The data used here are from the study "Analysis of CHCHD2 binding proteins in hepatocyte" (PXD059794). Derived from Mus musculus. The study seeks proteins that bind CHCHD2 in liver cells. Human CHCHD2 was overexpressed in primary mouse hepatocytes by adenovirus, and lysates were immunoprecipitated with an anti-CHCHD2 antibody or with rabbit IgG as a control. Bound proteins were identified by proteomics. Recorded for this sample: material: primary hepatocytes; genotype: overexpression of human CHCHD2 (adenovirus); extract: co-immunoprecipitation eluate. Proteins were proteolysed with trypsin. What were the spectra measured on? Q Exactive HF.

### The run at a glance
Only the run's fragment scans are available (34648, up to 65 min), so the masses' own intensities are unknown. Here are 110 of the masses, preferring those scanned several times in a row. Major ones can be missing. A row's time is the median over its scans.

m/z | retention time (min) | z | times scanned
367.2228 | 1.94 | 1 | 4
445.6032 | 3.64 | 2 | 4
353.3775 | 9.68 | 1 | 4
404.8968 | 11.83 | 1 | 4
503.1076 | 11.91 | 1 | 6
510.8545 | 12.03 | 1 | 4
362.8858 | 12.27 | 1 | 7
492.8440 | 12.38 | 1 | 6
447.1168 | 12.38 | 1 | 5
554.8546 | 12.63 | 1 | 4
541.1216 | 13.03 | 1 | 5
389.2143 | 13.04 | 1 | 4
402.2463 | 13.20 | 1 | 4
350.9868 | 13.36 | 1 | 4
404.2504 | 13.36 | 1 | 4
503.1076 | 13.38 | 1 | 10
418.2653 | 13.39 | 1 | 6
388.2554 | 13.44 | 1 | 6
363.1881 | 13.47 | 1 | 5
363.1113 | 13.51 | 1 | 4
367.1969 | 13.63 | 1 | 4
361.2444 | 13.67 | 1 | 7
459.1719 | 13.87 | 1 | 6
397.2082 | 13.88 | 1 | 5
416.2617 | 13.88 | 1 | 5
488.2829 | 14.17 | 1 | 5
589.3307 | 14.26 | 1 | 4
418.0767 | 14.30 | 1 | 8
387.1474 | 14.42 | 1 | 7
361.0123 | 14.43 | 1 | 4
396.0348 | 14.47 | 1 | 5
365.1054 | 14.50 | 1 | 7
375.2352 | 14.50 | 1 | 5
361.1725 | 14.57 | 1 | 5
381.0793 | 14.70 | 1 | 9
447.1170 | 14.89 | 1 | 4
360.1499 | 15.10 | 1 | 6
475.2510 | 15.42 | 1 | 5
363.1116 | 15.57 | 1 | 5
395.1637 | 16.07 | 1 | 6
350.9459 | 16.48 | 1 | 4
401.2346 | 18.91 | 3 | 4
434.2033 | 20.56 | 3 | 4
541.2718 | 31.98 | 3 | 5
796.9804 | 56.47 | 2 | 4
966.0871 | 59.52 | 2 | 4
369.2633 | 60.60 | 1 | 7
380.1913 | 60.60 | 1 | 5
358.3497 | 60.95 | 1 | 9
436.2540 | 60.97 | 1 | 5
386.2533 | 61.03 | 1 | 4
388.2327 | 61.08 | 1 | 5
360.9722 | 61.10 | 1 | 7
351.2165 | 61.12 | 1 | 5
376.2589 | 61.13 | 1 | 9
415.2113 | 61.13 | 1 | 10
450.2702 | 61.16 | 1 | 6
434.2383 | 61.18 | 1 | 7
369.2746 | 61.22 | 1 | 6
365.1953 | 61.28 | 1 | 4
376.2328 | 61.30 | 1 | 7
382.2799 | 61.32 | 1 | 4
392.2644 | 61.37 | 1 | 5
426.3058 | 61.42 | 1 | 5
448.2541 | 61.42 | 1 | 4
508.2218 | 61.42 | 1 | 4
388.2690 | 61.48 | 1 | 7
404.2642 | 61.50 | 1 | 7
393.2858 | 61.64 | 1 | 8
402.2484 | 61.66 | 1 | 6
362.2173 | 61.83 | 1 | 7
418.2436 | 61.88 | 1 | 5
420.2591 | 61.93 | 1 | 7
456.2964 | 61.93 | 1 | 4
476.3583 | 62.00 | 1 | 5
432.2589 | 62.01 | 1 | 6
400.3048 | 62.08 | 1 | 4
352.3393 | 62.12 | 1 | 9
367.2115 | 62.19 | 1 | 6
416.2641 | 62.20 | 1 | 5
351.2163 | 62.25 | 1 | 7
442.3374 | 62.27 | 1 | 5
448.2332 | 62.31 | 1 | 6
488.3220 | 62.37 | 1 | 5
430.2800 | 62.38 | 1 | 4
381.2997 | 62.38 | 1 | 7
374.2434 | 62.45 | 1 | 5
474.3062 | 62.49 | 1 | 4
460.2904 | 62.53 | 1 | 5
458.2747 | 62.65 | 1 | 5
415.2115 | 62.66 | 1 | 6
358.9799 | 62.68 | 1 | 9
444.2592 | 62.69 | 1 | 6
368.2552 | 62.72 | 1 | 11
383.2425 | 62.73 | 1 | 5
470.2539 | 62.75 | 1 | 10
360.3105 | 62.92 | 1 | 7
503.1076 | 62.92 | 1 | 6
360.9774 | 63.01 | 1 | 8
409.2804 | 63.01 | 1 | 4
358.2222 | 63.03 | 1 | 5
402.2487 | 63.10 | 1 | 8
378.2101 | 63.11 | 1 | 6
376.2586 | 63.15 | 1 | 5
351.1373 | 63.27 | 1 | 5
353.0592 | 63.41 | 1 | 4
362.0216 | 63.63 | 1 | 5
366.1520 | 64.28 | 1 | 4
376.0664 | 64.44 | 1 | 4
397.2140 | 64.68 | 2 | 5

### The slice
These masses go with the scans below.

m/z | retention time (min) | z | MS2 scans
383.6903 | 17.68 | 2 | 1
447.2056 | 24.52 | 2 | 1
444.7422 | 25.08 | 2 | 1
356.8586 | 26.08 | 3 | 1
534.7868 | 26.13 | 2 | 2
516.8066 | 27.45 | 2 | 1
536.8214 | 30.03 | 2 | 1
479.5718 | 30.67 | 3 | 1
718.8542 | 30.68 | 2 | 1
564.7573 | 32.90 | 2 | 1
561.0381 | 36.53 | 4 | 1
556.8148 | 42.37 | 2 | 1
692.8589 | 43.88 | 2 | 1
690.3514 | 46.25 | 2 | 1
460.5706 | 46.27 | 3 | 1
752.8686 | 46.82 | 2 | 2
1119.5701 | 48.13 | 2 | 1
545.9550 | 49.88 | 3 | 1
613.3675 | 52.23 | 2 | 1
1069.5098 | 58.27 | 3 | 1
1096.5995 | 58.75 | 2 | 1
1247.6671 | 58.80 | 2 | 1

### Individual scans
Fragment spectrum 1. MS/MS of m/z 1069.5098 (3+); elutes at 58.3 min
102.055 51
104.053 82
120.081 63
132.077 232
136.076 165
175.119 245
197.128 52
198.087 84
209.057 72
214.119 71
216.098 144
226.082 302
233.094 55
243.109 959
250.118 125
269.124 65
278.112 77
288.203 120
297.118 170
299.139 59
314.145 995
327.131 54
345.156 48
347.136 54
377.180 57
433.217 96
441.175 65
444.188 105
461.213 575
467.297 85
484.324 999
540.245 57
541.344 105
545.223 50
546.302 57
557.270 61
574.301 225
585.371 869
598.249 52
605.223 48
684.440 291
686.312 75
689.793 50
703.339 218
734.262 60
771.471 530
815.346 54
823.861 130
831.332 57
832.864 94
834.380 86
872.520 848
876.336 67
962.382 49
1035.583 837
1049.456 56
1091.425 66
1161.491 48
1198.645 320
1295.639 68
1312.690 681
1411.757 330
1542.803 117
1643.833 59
Suggested sequence: unidentified

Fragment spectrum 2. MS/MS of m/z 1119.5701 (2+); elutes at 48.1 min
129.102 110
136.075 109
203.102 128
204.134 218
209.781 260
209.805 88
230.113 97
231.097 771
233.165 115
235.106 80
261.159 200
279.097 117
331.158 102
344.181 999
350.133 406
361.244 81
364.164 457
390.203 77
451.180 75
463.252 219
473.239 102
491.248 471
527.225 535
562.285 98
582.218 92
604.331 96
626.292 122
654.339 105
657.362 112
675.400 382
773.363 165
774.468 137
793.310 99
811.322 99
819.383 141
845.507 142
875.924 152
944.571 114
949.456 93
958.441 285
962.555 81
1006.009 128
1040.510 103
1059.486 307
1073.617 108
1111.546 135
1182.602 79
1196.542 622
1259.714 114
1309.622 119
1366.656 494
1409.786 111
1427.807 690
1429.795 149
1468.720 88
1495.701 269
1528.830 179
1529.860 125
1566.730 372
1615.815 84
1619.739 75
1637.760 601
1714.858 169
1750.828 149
Suggested sequence: no confident match

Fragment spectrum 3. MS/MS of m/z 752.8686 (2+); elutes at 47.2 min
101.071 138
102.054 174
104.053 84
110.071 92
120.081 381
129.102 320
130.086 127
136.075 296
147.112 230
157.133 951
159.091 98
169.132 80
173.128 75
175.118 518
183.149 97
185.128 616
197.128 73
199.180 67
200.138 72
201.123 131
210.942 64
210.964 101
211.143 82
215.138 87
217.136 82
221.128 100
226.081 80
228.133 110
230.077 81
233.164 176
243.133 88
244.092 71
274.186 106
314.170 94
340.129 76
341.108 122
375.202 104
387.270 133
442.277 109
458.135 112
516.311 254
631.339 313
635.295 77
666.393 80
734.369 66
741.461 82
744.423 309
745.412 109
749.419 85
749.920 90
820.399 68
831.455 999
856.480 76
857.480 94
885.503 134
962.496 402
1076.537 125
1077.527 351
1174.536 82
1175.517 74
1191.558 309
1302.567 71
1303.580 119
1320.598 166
Suggested sequence: ALENN(deam)MSLDEIVR [toss-up, 50%]; alternatively ALEN(deam)NMSLDEIVR [toss-up, 45%]
Positional isomers that this scan does not fully resolve.
Interpreted peaks for the leading candidate: 831.455 -> y7 | 157.133 -> a2 | 185.128 -> b2 | 175.118 -> y1 | 962.496 -> y8 | 1077.527 -> y9 | 631.339 -> y5 | 744.423 -> y6 | 1191.558 -> y10 | 516.311 -> y4 | 102.054 -> E immonium | 1320.598 -> y11 | 387.270 -> y3 | 201.123 -> internal-SL | 1303.580 -> y11-NH3 | 274.186 -> y2 | 314.170 -> b3 | 243.133 -> internal-LE | 215.138 -> internal-LE-CO | 104.053 -> M immonium | 1174.536 -> y10-NH3 | 230.077 -> internal-NN(deam) | 226.081 -> internal-EN-H2O | 173.128 -> internal-SL-CO | 244.092 -> internal-EN

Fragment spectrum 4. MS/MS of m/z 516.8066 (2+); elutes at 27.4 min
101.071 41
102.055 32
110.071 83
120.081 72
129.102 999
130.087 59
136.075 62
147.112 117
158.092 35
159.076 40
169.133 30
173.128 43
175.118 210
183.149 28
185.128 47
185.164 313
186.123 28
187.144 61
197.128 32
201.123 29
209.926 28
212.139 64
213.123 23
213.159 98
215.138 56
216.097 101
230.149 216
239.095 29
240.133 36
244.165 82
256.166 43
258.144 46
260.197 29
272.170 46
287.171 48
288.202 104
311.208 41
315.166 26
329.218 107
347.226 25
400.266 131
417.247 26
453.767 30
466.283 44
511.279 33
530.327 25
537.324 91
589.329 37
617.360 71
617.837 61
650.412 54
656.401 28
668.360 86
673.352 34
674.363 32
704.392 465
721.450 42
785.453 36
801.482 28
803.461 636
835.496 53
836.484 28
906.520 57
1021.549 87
Suggested sequence: TKVSSLIER [near certain, 99%]
Interpreted peaks: 803.461 -> y7 | 704.392 -> y6 | 230.149 -> b2 | 175.118 -> y1 | 329.218 -> b3 | 617.360 -> y5 | 212.139 -> b2-H2O | 466.283 -> y8(2+) | 311.208 -> b3-H2O | 785.453 -> y7-H2O | 158.092 -> y1-NH3 | 102.055 -> E immonium | 417.247 -> y3 | 530.327 -> y4 | 213.123 -> b2-NH3

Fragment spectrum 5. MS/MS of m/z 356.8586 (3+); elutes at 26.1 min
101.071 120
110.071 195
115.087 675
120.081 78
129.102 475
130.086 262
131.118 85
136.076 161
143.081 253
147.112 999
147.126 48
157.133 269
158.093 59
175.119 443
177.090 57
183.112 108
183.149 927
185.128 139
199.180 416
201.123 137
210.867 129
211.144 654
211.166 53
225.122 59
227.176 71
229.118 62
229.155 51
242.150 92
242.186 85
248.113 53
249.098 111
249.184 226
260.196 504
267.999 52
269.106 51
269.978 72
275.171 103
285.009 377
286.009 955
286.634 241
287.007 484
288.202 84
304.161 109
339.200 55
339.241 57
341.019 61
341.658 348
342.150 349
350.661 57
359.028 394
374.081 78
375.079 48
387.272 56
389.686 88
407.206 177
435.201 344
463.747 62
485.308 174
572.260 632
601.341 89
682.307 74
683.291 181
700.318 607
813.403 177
Suggested sequence: AALIQHMER [near certain, 99%]
Interpreted peaks: 115.087 -> a2 | 572.260 -> y4 | 700.318 -> y5 | 175.119 -> y1 | 342.150 -> y5-NH3(2+) | 341.658 -> y5-H2O(2+) | 435.201 -> y3 | 143.081 -> b2 | 286.634 -> y4(2+) | 110.071 -> H immonium | 683.291 -> y5-NH3 | 407.206 -> y6(2+) | 813.403 -> y6 | 101.071 -> Q immonium | 304.161 -> y2 | 682.307 -> y5-H2O | 463.747 -> y7(2+) | 158.093 -> y1-NH3 | 350.661 -> y5(2+)

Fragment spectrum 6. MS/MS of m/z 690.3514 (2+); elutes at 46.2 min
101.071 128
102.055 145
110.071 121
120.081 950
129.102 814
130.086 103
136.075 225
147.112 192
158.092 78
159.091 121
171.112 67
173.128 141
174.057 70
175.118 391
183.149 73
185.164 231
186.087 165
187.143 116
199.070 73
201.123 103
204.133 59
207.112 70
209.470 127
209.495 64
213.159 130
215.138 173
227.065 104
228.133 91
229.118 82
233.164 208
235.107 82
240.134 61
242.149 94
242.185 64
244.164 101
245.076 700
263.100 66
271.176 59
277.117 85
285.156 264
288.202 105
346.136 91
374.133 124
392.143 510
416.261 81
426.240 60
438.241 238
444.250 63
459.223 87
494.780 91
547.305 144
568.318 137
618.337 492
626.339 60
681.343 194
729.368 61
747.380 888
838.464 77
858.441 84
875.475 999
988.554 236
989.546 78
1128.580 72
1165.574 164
Suggested sequence: EDFIKEAMQIR [near certain, 99%]
Interpreted peaks: 875.475 -> y7 | 120.081 -> F immonium | 747.380 -> y6 | 245.076 -> b2 | 392.143 -> b3 | 618.337 -> y5 | 175.118 -> y1 | 438.241 -> y7(2+) | 988.554 -> y8 | 681.343 -> p-H2O(2+) | 102.055 -> a1 | 547.305 -> y4 | 568.318 -> y9(2+) | 101.071 -> Q immonium | 374.133 -> b3-H2O | 288.202 -> y2 | 227.065 -> b2-H2O | 242.149 -> internal-QI | 494.780 -> y8(2+) | 858.441 -> y7-NH3 | 235.107 -> internal-DF-CO | 416.261 -> y3 | 158.092 -> y1-NH3 | 263.100 -> internal-DF | 242.185 -> internal-IK | 729.368 -> y6-H2O | 271.176 -> y2-NH3

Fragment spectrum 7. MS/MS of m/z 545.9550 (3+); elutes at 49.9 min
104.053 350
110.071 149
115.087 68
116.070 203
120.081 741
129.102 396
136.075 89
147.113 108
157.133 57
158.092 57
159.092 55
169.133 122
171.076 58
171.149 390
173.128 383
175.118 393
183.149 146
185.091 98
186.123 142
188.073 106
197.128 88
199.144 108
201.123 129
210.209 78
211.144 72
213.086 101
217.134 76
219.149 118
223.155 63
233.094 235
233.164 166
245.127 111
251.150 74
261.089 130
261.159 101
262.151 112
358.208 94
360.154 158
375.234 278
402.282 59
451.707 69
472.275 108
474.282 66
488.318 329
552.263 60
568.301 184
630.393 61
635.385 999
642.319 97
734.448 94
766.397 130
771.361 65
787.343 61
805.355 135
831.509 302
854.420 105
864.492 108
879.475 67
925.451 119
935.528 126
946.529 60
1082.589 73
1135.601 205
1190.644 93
Suggested sequence: MEGKPFDPVFILSR [near certain, 99%]
Interpreted peaks: 635.385 -> y5 | 120.081 -> F immonium | 175.118 -> y1 | 173.128 -> internal-LS-CO | 104.053 -> M immonium | 488.318 -> y4 | 831.509 -> y7 | 375.234 -> y3 | 233.094 -> a2 | 233.164 -> internal-FI-CO | 360.154 -> internal-PFD | 186.123 -> internal-GK | 805.355 -> b7 | 261.089 -> b2 | 201.123 -> internal-LS | 169.133 -> internal-PV-CO | 262.151 -> y2 | 245.127 -> y2-NH3 | 261.159 -> internal-FI | 213.086 -> internal-DP | 185.091 -> internal-DP-CO | 358.208 -> y3-NH3 | 734.448 -> y6 | 1190.644 -> y10 | 197.128 -> internal-PV | 451.707 -> b8(2+) | 787.343 -> b7-H2O | 946.529 -> y8 | 158.092 -> y1-NH3

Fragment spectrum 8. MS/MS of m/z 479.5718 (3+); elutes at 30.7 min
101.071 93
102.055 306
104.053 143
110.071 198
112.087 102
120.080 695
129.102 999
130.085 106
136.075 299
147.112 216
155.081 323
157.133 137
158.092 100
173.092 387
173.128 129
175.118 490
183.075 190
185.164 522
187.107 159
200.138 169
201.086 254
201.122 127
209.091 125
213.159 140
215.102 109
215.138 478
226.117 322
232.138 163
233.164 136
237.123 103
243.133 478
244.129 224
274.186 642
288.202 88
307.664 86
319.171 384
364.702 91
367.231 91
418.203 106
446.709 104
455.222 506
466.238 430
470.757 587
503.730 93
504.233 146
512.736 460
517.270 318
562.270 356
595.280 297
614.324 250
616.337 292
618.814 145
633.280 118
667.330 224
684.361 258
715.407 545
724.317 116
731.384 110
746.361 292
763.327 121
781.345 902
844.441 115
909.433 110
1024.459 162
Suggested sequence: EALVDKGEEFSGR [near certain, 99%]
Interpreted peaks: 781.345 -> y7 | 120.080 -> F immonium | 185.164 -> internal-LV-CO | 455.222 -> y8(2+) | 175.118 -> y1 | 512.736 -> y9(2+) | 466.238 -> y4 | 173.092 -> a2 | 319.171 -> y3 | 562.270 -> y10(2+) | 102.055 -> a1 | 595.280 -> y5 | 201.086 -> b2 | 244.129 -> internal-DK | 183.075 -> b2-H2O | 232.138 -> y2 | 1024.459 -> y9 | 187.107 -> internal-VD-CO | 618.814 -> y11(2+) | 213.159 -> internal-LV | 763.327 -> y7-H2O | 724.317 -> y6 | 909.433 -> y8 | 215.102 -> internal-VD | 446.709 -> y8-NH3(2+) | 112.087 -> R-NH3 immonium | 158.092 -> y1-NH3 | 503.730 -> y9-H2O(2+)

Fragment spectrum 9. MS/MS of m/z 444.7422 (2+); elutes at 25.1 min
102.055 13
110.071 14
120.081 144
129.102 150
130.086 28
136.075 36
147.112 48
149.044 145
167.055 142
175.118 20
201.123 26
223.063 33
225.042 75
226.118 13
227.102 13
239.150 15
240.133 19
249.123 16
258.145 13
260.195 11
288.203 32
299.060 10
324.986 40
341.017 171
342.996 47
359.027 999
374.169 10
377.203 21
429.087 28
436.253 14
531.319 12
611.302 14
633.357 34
Suggested sequence: DLEKDIR [very likely, 90%]
Interpreted peaks: 288.203 -> y2 | 201.123 -> a2 | 175.118 -> y1 | 102.055 -> E immonium | 531.319 -> y4

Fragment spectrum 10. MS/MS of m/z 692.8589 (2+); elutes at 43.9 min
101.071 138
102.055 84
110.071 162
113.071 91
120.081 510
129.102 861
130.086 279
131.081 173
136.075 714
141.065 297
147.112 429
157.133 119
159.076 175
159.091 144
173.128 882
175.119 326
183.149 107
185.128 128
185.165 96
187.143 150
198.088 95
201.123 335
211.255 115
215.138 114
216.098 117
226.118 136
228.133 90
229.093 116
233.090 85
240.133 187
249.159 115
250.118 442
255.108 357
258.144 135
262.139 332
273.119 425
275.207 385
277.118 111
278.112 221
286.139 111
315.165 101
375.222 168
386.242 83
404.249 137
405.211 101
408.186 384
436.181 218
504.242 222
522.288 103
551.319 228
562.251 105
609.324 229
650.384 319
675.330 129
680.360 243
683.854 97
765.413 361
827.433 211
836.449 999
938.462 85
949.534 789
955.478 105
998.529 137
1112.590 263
Suggested sequence: SLNDKFASFIDK [near certain, 99%]
Interpreted peaks: 173.128 -> a2 | 129.102 -> y1-H2O | 120.081 -> F immonium | 147.112 -> y1 | 201.123 -> b2 | 262.139 -> y2 | 130.086 -> y1-NH3 | 680.360 -> y6 | 609.324 -> y5 | 827.433 -> y7 | 375.222 -> y3 | 522.288 -> y4 | 405.211 -> y7-H2O(2+) | 315.165 -> b3 | 683.854 -> p-H2O(2+)

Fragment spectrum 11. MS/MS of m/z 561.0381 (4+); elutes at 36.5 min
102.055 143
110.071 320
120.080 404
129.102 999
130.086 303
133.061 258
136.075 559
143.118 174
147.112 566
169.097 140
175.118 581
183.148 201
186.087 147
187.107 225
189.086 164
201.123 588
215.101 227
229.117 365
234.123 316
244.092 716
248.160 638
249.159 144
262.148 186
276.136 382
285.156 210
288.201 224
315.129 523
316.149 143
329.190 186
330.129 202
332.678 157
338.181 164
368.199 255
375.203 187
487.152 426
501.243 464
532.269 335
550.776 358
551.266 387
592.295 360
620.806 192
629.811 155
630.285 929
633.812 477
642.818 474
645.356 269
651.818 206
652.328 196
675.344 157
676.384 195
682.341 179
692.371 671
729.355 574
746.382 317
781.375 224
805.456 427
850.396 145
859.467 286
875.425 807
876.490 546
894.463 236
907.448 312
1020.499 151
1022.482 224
Suggested sequence: TRLEAYHTQTTPLVEYYR [very likely, 90%]
Interpreted peaks: 630.285 -> y4 | 175.118 -> y1 | 729.355 -> y5 | 136.075 -> Y immonium | 642.818 -> b11-H2O(2+) | 501.243 -> y3 | 592.295 -> b10-H2O(2+) | 550.776 -> b9(2+) | 110.071 -> H immonium | 651.818 -> b11(2+) | 338.181 -> y2 | 102.055 -> E immonium

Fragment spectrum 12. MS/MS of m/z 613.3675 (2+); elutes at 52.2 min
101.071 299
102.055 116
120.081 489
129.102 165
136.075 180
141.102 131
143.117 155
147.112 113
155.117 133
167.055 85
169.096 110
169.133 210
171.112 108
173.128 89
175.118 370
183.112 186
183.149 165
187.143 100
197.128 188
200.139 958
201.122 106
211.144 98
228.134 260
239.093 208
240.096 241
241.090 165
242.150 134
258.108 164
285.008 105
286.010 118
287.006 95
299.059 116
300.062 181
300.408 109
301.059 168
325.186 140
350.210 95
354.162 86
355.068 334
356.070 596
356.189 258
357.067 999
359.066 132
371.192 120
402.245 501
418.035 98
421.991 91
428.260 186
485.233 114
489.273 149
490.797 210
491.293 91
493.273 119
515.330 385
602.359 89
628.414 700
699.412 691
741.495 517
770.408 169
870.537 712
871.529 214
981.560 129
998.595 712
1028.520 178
Suggested sequence: NLQEILIGAVR [near certain, 99%]
Interpreted peaks: 200.139 -> a2 | 998.595 -> y9 | 870.537 -> y8 | 628.414 -> y6 | 741.495 -> y7 | 402.245 -> y4 | 515.330 -> y5 | 175.118 -> y1 | 101.071 -> Q immonium | 228.134 -> b2 | 356.189 -> b3 | 490.797 -> y9-H2O(2+) | 242.150 -> internal-IGA | 981.560 -> y9-NH3 | 371.192 -> internal-LQE | 102.055 -> E immonium | 485.233 -> b4 | 491.293 -> y9-NH3(2+)

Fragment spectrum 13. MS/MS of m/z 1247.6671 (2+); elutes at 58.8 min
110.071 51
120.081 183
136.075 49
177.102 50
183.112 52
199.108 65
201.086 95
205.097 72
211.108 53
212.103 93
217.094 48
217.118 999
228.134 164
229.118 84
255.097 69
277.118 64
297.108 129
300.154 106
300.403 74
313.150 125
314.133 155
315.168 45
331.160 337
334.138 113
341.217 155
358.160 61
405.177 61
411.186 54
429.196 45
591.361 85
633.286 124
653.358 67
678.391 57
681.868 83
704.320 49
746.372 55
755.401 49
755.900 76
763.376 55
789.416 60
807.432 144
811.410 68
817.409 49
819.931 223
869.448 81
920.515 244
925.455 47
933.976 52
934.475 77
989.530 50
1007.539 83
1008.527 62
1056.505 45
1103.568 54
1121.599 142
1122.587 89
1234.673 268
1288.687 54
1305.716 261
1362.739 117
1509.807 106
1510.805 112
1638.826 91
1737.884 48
Suggested sequence: LNLIHSEISNLAGFEVEAIINPT [near certain, 99%]
Interpreted peaks: 217.118 -> y2 | 331.160 -> y3 | 1234.673 -> b11 | 1305.716 -> b12 | 920.515 -> b8 | 819.931 -> b15(2+) | 120.081 -> F immonium | 228.134 -> b2 | 341.217 -> b3 | 314.133 -> y3-NH3 | 807.432 -> b7 | 1121.599 -> b10 | 313.150 -> y3-H2O | 1362.739 -> b13 | 334.138 -> internal-GFE | 1510.805 -> b14 iso1 | 300.154 -> internal-VEA | 1509.807 -> b14 | 201.086 -> internal-EA | 212.103 -> internal-NP | 1638.826 -> b15 | 591.361 -> b5 | 229.118 -> internal-EV | 681.868 -> b13(2+) | 1007.539 -> b9 | 869.448 -> b16(2+) | 934.475 -> b17(2+) iso1 | 755.900 -> b14(2+) iso1 | 205.097 -> internal-GF | 811.410 -> b15-NH3(2+) | 653.358 -> b12(2+) | 199.108 -> y2-H2O | 277.118 -> internal-FE | 358.160 -> internal-EVE | 405.177 -> internal-AGFE | 789.416 -> b7-H2O | 678.391 -> b6 | 1288.687 -> b12-NH3 | 1103.568 -> b10-H2O | 211.108 -> b2-NH3 | 933.976 -> b17(2+) | 110.071 -> H immonium | 989.530 -> b9-H2O | 177.102 -> internal-GF-CO | 755.401 -> b14(2+) | 1737.884 -> b16 | 925.455 -> b17-NH3(2+) | 315.168 -> internal-ISN | 429.196 -> internal-EVEA

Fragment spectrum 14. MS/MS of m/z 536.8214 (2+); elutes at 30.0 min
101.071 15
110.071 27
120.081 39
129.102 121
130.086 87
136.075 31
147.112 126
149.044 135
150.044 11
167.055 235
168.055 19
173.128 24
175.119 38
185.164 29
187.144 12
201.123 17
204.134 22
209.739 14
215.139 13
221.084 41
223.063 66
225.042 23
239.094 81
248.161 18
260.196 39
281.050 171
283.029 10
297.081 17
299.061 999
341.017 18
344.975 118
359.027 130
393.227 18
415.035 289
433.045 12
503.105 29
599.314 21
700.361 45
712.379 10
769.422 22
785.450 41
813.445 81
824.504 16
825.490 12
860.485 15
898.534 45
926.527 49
Suggested sequence: LVDRDTLLK [very likely, 90%]
Interpreted peaks: 147.112 -> y1 | 129.102 -> y1-H2O | 130.086 -> y1-NH3 | 813.445 -> b7 | 926.527 -> b8 | 898.534 -> a8 | 700.361 -> b6 | 785.450 -> a7 | 260.196 -> y2 | 185.164 -> a2 | 599.314 -> b5 | 860.485 -> y7

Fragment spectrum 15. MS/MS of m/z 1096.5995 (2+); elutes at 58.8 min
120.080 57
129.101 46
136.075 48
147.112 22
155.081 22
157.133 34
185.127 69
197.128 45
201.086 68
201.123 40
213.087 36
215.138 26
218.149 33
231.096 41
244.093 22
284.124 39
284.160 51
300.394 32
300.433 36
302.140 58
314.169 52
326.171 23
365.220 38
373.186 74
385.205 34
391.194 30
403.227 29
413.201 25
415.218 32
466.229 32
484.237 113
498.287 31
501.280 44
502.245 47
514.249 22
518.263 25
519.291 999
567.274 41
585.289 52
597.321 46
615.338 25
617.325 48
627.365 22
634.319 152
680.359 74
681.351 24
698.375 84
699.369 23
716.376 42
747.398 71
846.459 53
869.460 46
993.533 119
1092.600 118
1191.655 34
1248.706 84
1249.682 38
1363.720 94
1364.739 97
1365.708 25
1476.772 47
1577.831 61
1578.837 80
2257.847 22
Suggested sequence: IAETSLTIDGVVFVIDPGFAK [near certain, 99%]
Interpreted peaks: 519.291 -> y5 | 634.319 -> y6 | 993.533 -> y9 | 1092.600 -> y10 | 484.237 -> b5-H2O | 1363.720 -> y13 | 1248.706 -> y12 | 698.375 -> b7-H2O | 1578.837 -> y15 iso1 | 373.186 -> internal-PGFA | 747.398 -> y7 | 185.127 -> b2 | 201.086 -> internal-AE | 1577.831 -> y15 | 120.080 -> F immonium | 846.459 -> y8 | 314.169 -> b3 | 502.245 -> b5 | 597.321 -> b6-H2O | 129.101 -> y1-H2O | 197.128 -> internal-LT-H2O | 716.376 -> b7 | 231.096 -> internal-ET | 201.123 -> y2-NH3 | 365.220 -> y3 | 213.087 -> internal-DP | 1191.655 -> y11 | 157.133 -> a2 | 385.205 -> internal-IDGV | 218.149 -> y2 | 415.218 -> b4 | 215.138 -> internal-LT | 615.338 -> b6 | 326.171 -> internal-IDP | 147.112 -> y1 | 155.081 -> internal-PG

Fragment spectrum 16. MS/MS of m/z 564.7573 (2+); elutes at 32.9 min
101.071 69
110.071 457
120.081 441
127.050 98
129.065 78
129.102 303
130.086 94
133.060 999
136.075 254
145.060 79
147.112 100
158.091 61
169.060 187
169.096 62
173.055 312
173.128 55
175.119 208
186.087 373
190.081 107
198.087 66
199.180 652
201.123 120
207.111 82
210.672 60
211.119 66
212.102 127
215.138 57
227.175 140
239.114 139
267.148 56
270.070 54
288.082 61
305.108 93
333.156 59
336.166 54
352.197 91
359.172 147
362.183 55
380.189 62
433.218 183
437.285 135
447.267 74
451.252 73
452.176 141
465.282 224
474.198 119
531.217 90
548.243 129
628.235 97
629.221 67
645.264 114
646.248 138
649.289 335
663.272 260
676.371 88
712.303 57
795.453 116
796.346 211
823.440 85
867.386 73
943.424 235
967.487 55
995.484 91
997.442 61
Suggested sequence: GQFFTDSNGR [near certain, 99%]
Interpreted peaks: 120.081 -> F immonium | 186.087 -> b2 | 649.289 -> y6 | 943.424 -> y8 | 175.119 -> y1 | 169.060 -> b2-NH3 | 433.218 -> y4 | 548.243 -> y5 | 531.217 -> y5-NH3 | 101.071 -> Q immonium | 158.091 -> a2 | 333.156 -> b3

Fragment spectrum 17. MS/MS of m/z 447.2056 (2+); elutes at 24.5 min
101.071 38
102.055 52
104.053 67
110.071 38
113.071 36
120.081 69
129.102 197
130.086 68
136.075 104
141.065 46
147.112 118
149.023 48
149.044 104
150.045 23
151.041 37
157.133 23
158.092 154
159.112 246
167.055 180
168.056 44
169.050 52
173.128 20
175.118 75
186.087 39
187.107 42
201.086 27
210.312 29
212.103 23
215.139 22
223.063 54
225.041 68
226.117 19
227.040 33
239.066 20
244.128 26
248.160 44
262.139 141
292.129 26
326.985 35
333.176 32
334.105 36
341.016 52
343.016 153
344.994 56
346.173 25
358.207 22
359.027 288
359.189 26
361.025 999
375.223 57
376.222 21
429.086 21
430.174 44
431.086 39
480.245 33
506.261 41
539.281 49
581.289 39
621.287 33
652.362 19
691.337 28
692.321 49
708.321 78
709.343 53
Suggested sequence: NASDMIDK [near certain, 99%]
Interpreted peaks: 129.102 -> y1-H2O | 158.092 -> a2 | 262.139 -> y2 | 147.112 -> y1 | 708.321 -> y6 | 130.086 -> y1-NH3 | 104.053 -> M immonium | 375.223 -> y3 | 506.261 -> y4 | 186.087 -> b2 | 621.287 -> y5 | 244.128 -> y2-H2O

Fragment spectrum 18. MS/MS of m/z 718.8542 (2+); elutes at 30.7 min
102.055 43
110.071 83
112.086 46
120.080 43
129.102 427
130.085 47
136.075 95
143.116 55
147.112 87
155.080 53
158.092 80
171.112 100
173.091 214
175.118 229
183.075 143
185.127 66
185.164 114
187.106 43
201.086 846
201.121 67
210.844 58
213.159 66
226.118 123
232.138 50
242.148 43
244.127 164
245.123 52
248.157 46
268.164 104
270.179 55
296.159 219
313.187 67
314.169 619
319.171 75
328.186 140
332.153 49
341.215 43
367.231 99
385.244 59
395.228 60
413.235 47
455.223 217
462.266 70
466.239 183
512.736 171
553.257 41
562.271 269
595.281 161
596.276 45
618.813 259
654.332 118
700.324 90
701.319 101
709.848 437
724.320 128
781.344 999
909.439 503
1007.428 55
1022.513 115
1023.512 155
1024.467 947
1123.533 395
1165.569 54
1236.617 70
Same neutral mass as scan 8, in a different charge state and at about the same time. The peaks in common include scan 8's y6, y7, y8, y8(2+), y9, y9(2+), y10(2+) and y11(2+).
Suggested sequence: EALVDKGEEFSGR [near certain, 99%]
Interpreted peaks: 781.344 -> y7 | 1024.467 -> y9 | 201.086 -> b2 | 314.169 -> b3 | 909.439 -> y8 | 709.848 -> p-H2O(2+) | 1123.533 -> y10 | 562.271 -> y10(2+) | 618.813 -> y11(2+) | 175.118 -> y1 | 296.159 -> b3-H2O | 455.223 -> y8(2+) | 173.091 -> a2 | 466.239 -> y4 | 512.736 -> y9(2+) | 244.127 -> internal-DK | 595.281 -> y5 | 183.075 -> b2-H2O | 328.186 -> internal-LVD | 724.320 -> y6 | 654.332 -> y12(2+) | 185.164 -> internal-LV-CO | 158.092 -> y1-NH3 | 319.171 -> y3 | 1236.617 -> y11 | 185.127 -> internal-AL | 213.159 -> internal-LV | 395.228 -> b4-H2O | 385.244 -> a4 | 232.138 -> y2 | 413.235 -> b4 | 112.086 -> R-NH3 immonium | 102.055 -> a1 | 120.080 -> F immonium

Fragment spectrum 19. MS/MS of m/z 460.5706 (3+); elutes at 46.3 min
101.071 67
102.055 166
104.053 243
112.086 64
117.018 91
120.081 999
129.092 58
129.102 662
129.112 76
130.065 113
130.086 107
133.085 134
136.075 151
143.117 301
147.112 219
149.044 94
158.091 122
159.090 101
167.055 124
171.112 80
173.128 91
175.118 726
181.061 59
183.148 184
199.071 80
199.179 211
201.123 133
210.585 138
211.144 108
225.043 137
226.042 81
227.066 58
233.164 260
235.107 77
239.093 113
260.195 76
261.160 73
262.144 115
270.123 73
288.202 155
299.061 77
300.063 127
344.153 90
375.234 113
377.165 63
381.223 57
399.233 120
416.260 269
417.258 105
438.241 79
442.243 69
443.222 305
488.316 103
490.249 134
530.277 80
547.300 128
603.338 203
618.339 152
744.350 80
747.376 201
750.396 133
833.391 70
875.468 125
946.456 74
The same neutral mass as scan 6, at another charge and at about the same time. The peaks in common include scan 6's y1, y2, y3, y4, y5, y6, y7 and y7(2+).
Suggested sequence: EDFIKEAMQIR [near certain, 99%]
Interpreted peaks: 120.081 -> F immonium | 175.118 -> y1 | 416.260 -> y3 | 104.053 -> M immonium | 747.376 -> y6 | 102.055 -> a1 | 288.202 -> y2 | 618.339 -> y5 | 547.300 -> y4 | 875.468 -> y7 | 158.091 -> y1-NH3 | 399.233 -> y3-NH3 | 530.277 -> y4-NH3 | 744.350 -> b6-H2O | 438.241 -> y7(2+) | 129.112 -> R immonium | 101.071 -> Q immonium | 112.086 -> R-NH3 immonium | 227.066 -> b2-H2O

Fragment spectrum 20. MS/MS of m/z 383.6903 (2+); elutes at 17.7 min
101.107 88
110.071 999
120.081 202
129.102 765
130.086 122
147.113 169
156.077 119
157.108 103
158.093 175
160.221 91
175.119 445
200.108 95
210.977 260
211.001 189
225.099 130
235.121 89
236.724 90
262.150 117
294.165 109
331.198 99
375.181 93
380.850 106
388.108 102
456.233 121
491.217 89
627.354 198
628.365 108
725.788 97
Suggested sequence: KFGGDDK [toss-up, 40%]
Interpreted peaks: 129.102 -> y1-H2O | 120.081 -> F immonium | 147.113 -> y1 | 130.086 -> y1-NH3 | 375.181 -> p-NH3(2+) | 491.217 -> y5 | 101.107 -> a1

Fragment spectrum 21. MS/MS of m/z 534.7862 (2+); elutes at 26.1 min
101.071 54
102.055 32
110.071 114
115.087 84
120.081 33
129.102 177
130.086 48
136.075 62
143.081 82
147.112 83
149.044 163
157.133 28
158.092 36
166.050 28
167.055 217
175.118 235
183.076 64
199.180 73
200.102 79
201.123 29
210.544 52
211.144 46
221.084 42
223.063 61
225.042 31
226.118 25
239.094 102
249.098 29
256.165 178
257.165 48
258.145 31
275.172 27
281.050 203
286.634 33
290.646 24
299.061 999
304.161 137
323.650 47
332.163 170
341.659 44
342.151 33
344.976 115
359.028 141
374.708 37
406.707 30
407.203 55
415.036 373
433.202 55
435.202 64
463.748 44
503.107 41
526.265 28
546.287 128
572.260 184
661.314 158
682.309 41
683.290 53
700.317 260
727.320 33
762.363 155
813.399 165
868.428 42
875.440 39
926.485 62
The same neutral mass as scan 5, in a different charge state and at about the same time. Recurring here: scan 5's y2, y3, y4, y4(2+), y5, y6, y6(2+) and y7(2+).
Suggested sequence: AALIQHMER [near certain, 99%]
Interpreted peaks: 700.317 -> y5 | 175.118 -> y1 | 572.260 -> y4 | 256.165 -> b3 | 813.399 -> y6 | 304.161 -> y2 | 110.071 -> H immonium | 115.087 -> a2 | 143.081 -> b2 | 435.202 -> y3 | 926.485 -> y7 | 407.203 -> y6(2+) | 101.071 -> Q immonium | 683.290 -> y5-NH3 | 341.659 -> y5-H2O(2+) | 463.748 -> y7(2+) | 682.309 -> y5-H2O | 158.092 -> y1-NH3 | 342.151 -> y5-NH3(2+) | 286.634 -> y4(2+) | 102.055 -> E immonium | 526.265 -> p-NH3(2+)

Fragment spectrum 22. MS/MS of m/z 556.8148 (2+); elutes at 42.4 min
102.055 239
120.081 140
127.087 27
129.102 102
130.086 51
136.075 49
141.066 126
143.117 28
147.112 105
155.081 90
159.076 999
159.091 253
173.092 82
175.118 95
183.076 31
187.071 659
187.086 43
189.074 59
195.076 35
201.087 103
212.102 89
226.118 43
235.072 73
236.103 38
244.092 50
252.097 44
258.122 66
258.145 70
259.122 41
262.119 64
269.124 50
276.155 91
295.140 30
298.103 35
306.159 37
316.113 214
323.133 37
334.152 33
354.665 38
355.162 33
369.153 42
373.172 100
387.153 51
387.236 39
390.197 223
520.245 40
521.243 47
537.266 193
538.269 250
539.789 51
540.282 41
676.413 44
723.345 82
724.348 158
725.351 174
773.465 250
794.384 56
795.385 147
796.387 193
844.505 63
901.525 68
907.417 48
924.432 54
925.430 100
Suggested sequence: NPGAPFQIIR [very likely, 90%]
Interpreted peaks: 773.465 -> y6 | 120.081 -> F immonium | 175.118 -> y1 | 212.102 -> b2 | 901.525 -> y8 | 844.505 -> y7 | 269.124 -> b3 | 676.413 -> y5 | 252.097 -> b3-NH3 | 387.236 -> y6(2+) | 323.133 -> b4-NH3 | 195.076 -> b2-NH3

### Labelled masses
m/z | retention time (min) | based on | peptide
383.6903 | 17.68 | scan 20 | KFGGDDK (only a guess)
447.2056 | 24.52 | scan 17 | NASDMIDK
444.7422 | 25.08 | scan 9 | DLEKDIR
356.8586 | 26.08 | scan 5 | AALIQHMER
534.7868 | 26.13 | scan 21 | AALIQHMER
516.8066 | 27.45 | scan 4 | TKVSSLIER
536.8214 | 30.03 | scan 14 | LVDRDTLLK
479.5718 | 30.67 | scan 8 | EALVDKGEEFSGR
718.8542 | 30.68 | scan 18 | EALVDKGEEFSGR
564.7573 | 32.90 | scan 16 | GQFFTDSNGR
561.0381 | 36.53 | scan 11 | TRLEAYHTQTTPLVEYYR
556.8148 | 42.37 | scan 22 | NPGAPFQIIR
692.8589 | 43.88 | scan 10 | SLNDKFASFIDK
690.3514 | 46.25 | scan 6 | EDFIKEAMQIR
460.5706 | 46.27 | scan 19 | EDFIKEAMQIR
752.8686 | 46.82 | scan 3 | ALENN(deam)MSLDEIVR (site uncertain)
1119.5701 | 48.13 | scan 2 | not assigned
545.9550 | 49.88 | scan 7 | MEGKPFDPVFILSR
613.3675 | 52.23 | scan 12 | NLQEILIGAVR
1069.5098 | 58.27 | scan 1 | not assigned
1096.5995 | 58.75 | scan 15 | IAETSLTIDGVVFVIDPGFAK
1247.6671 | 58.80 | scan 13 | LNLIHSEISNLAGFEVEAIINPT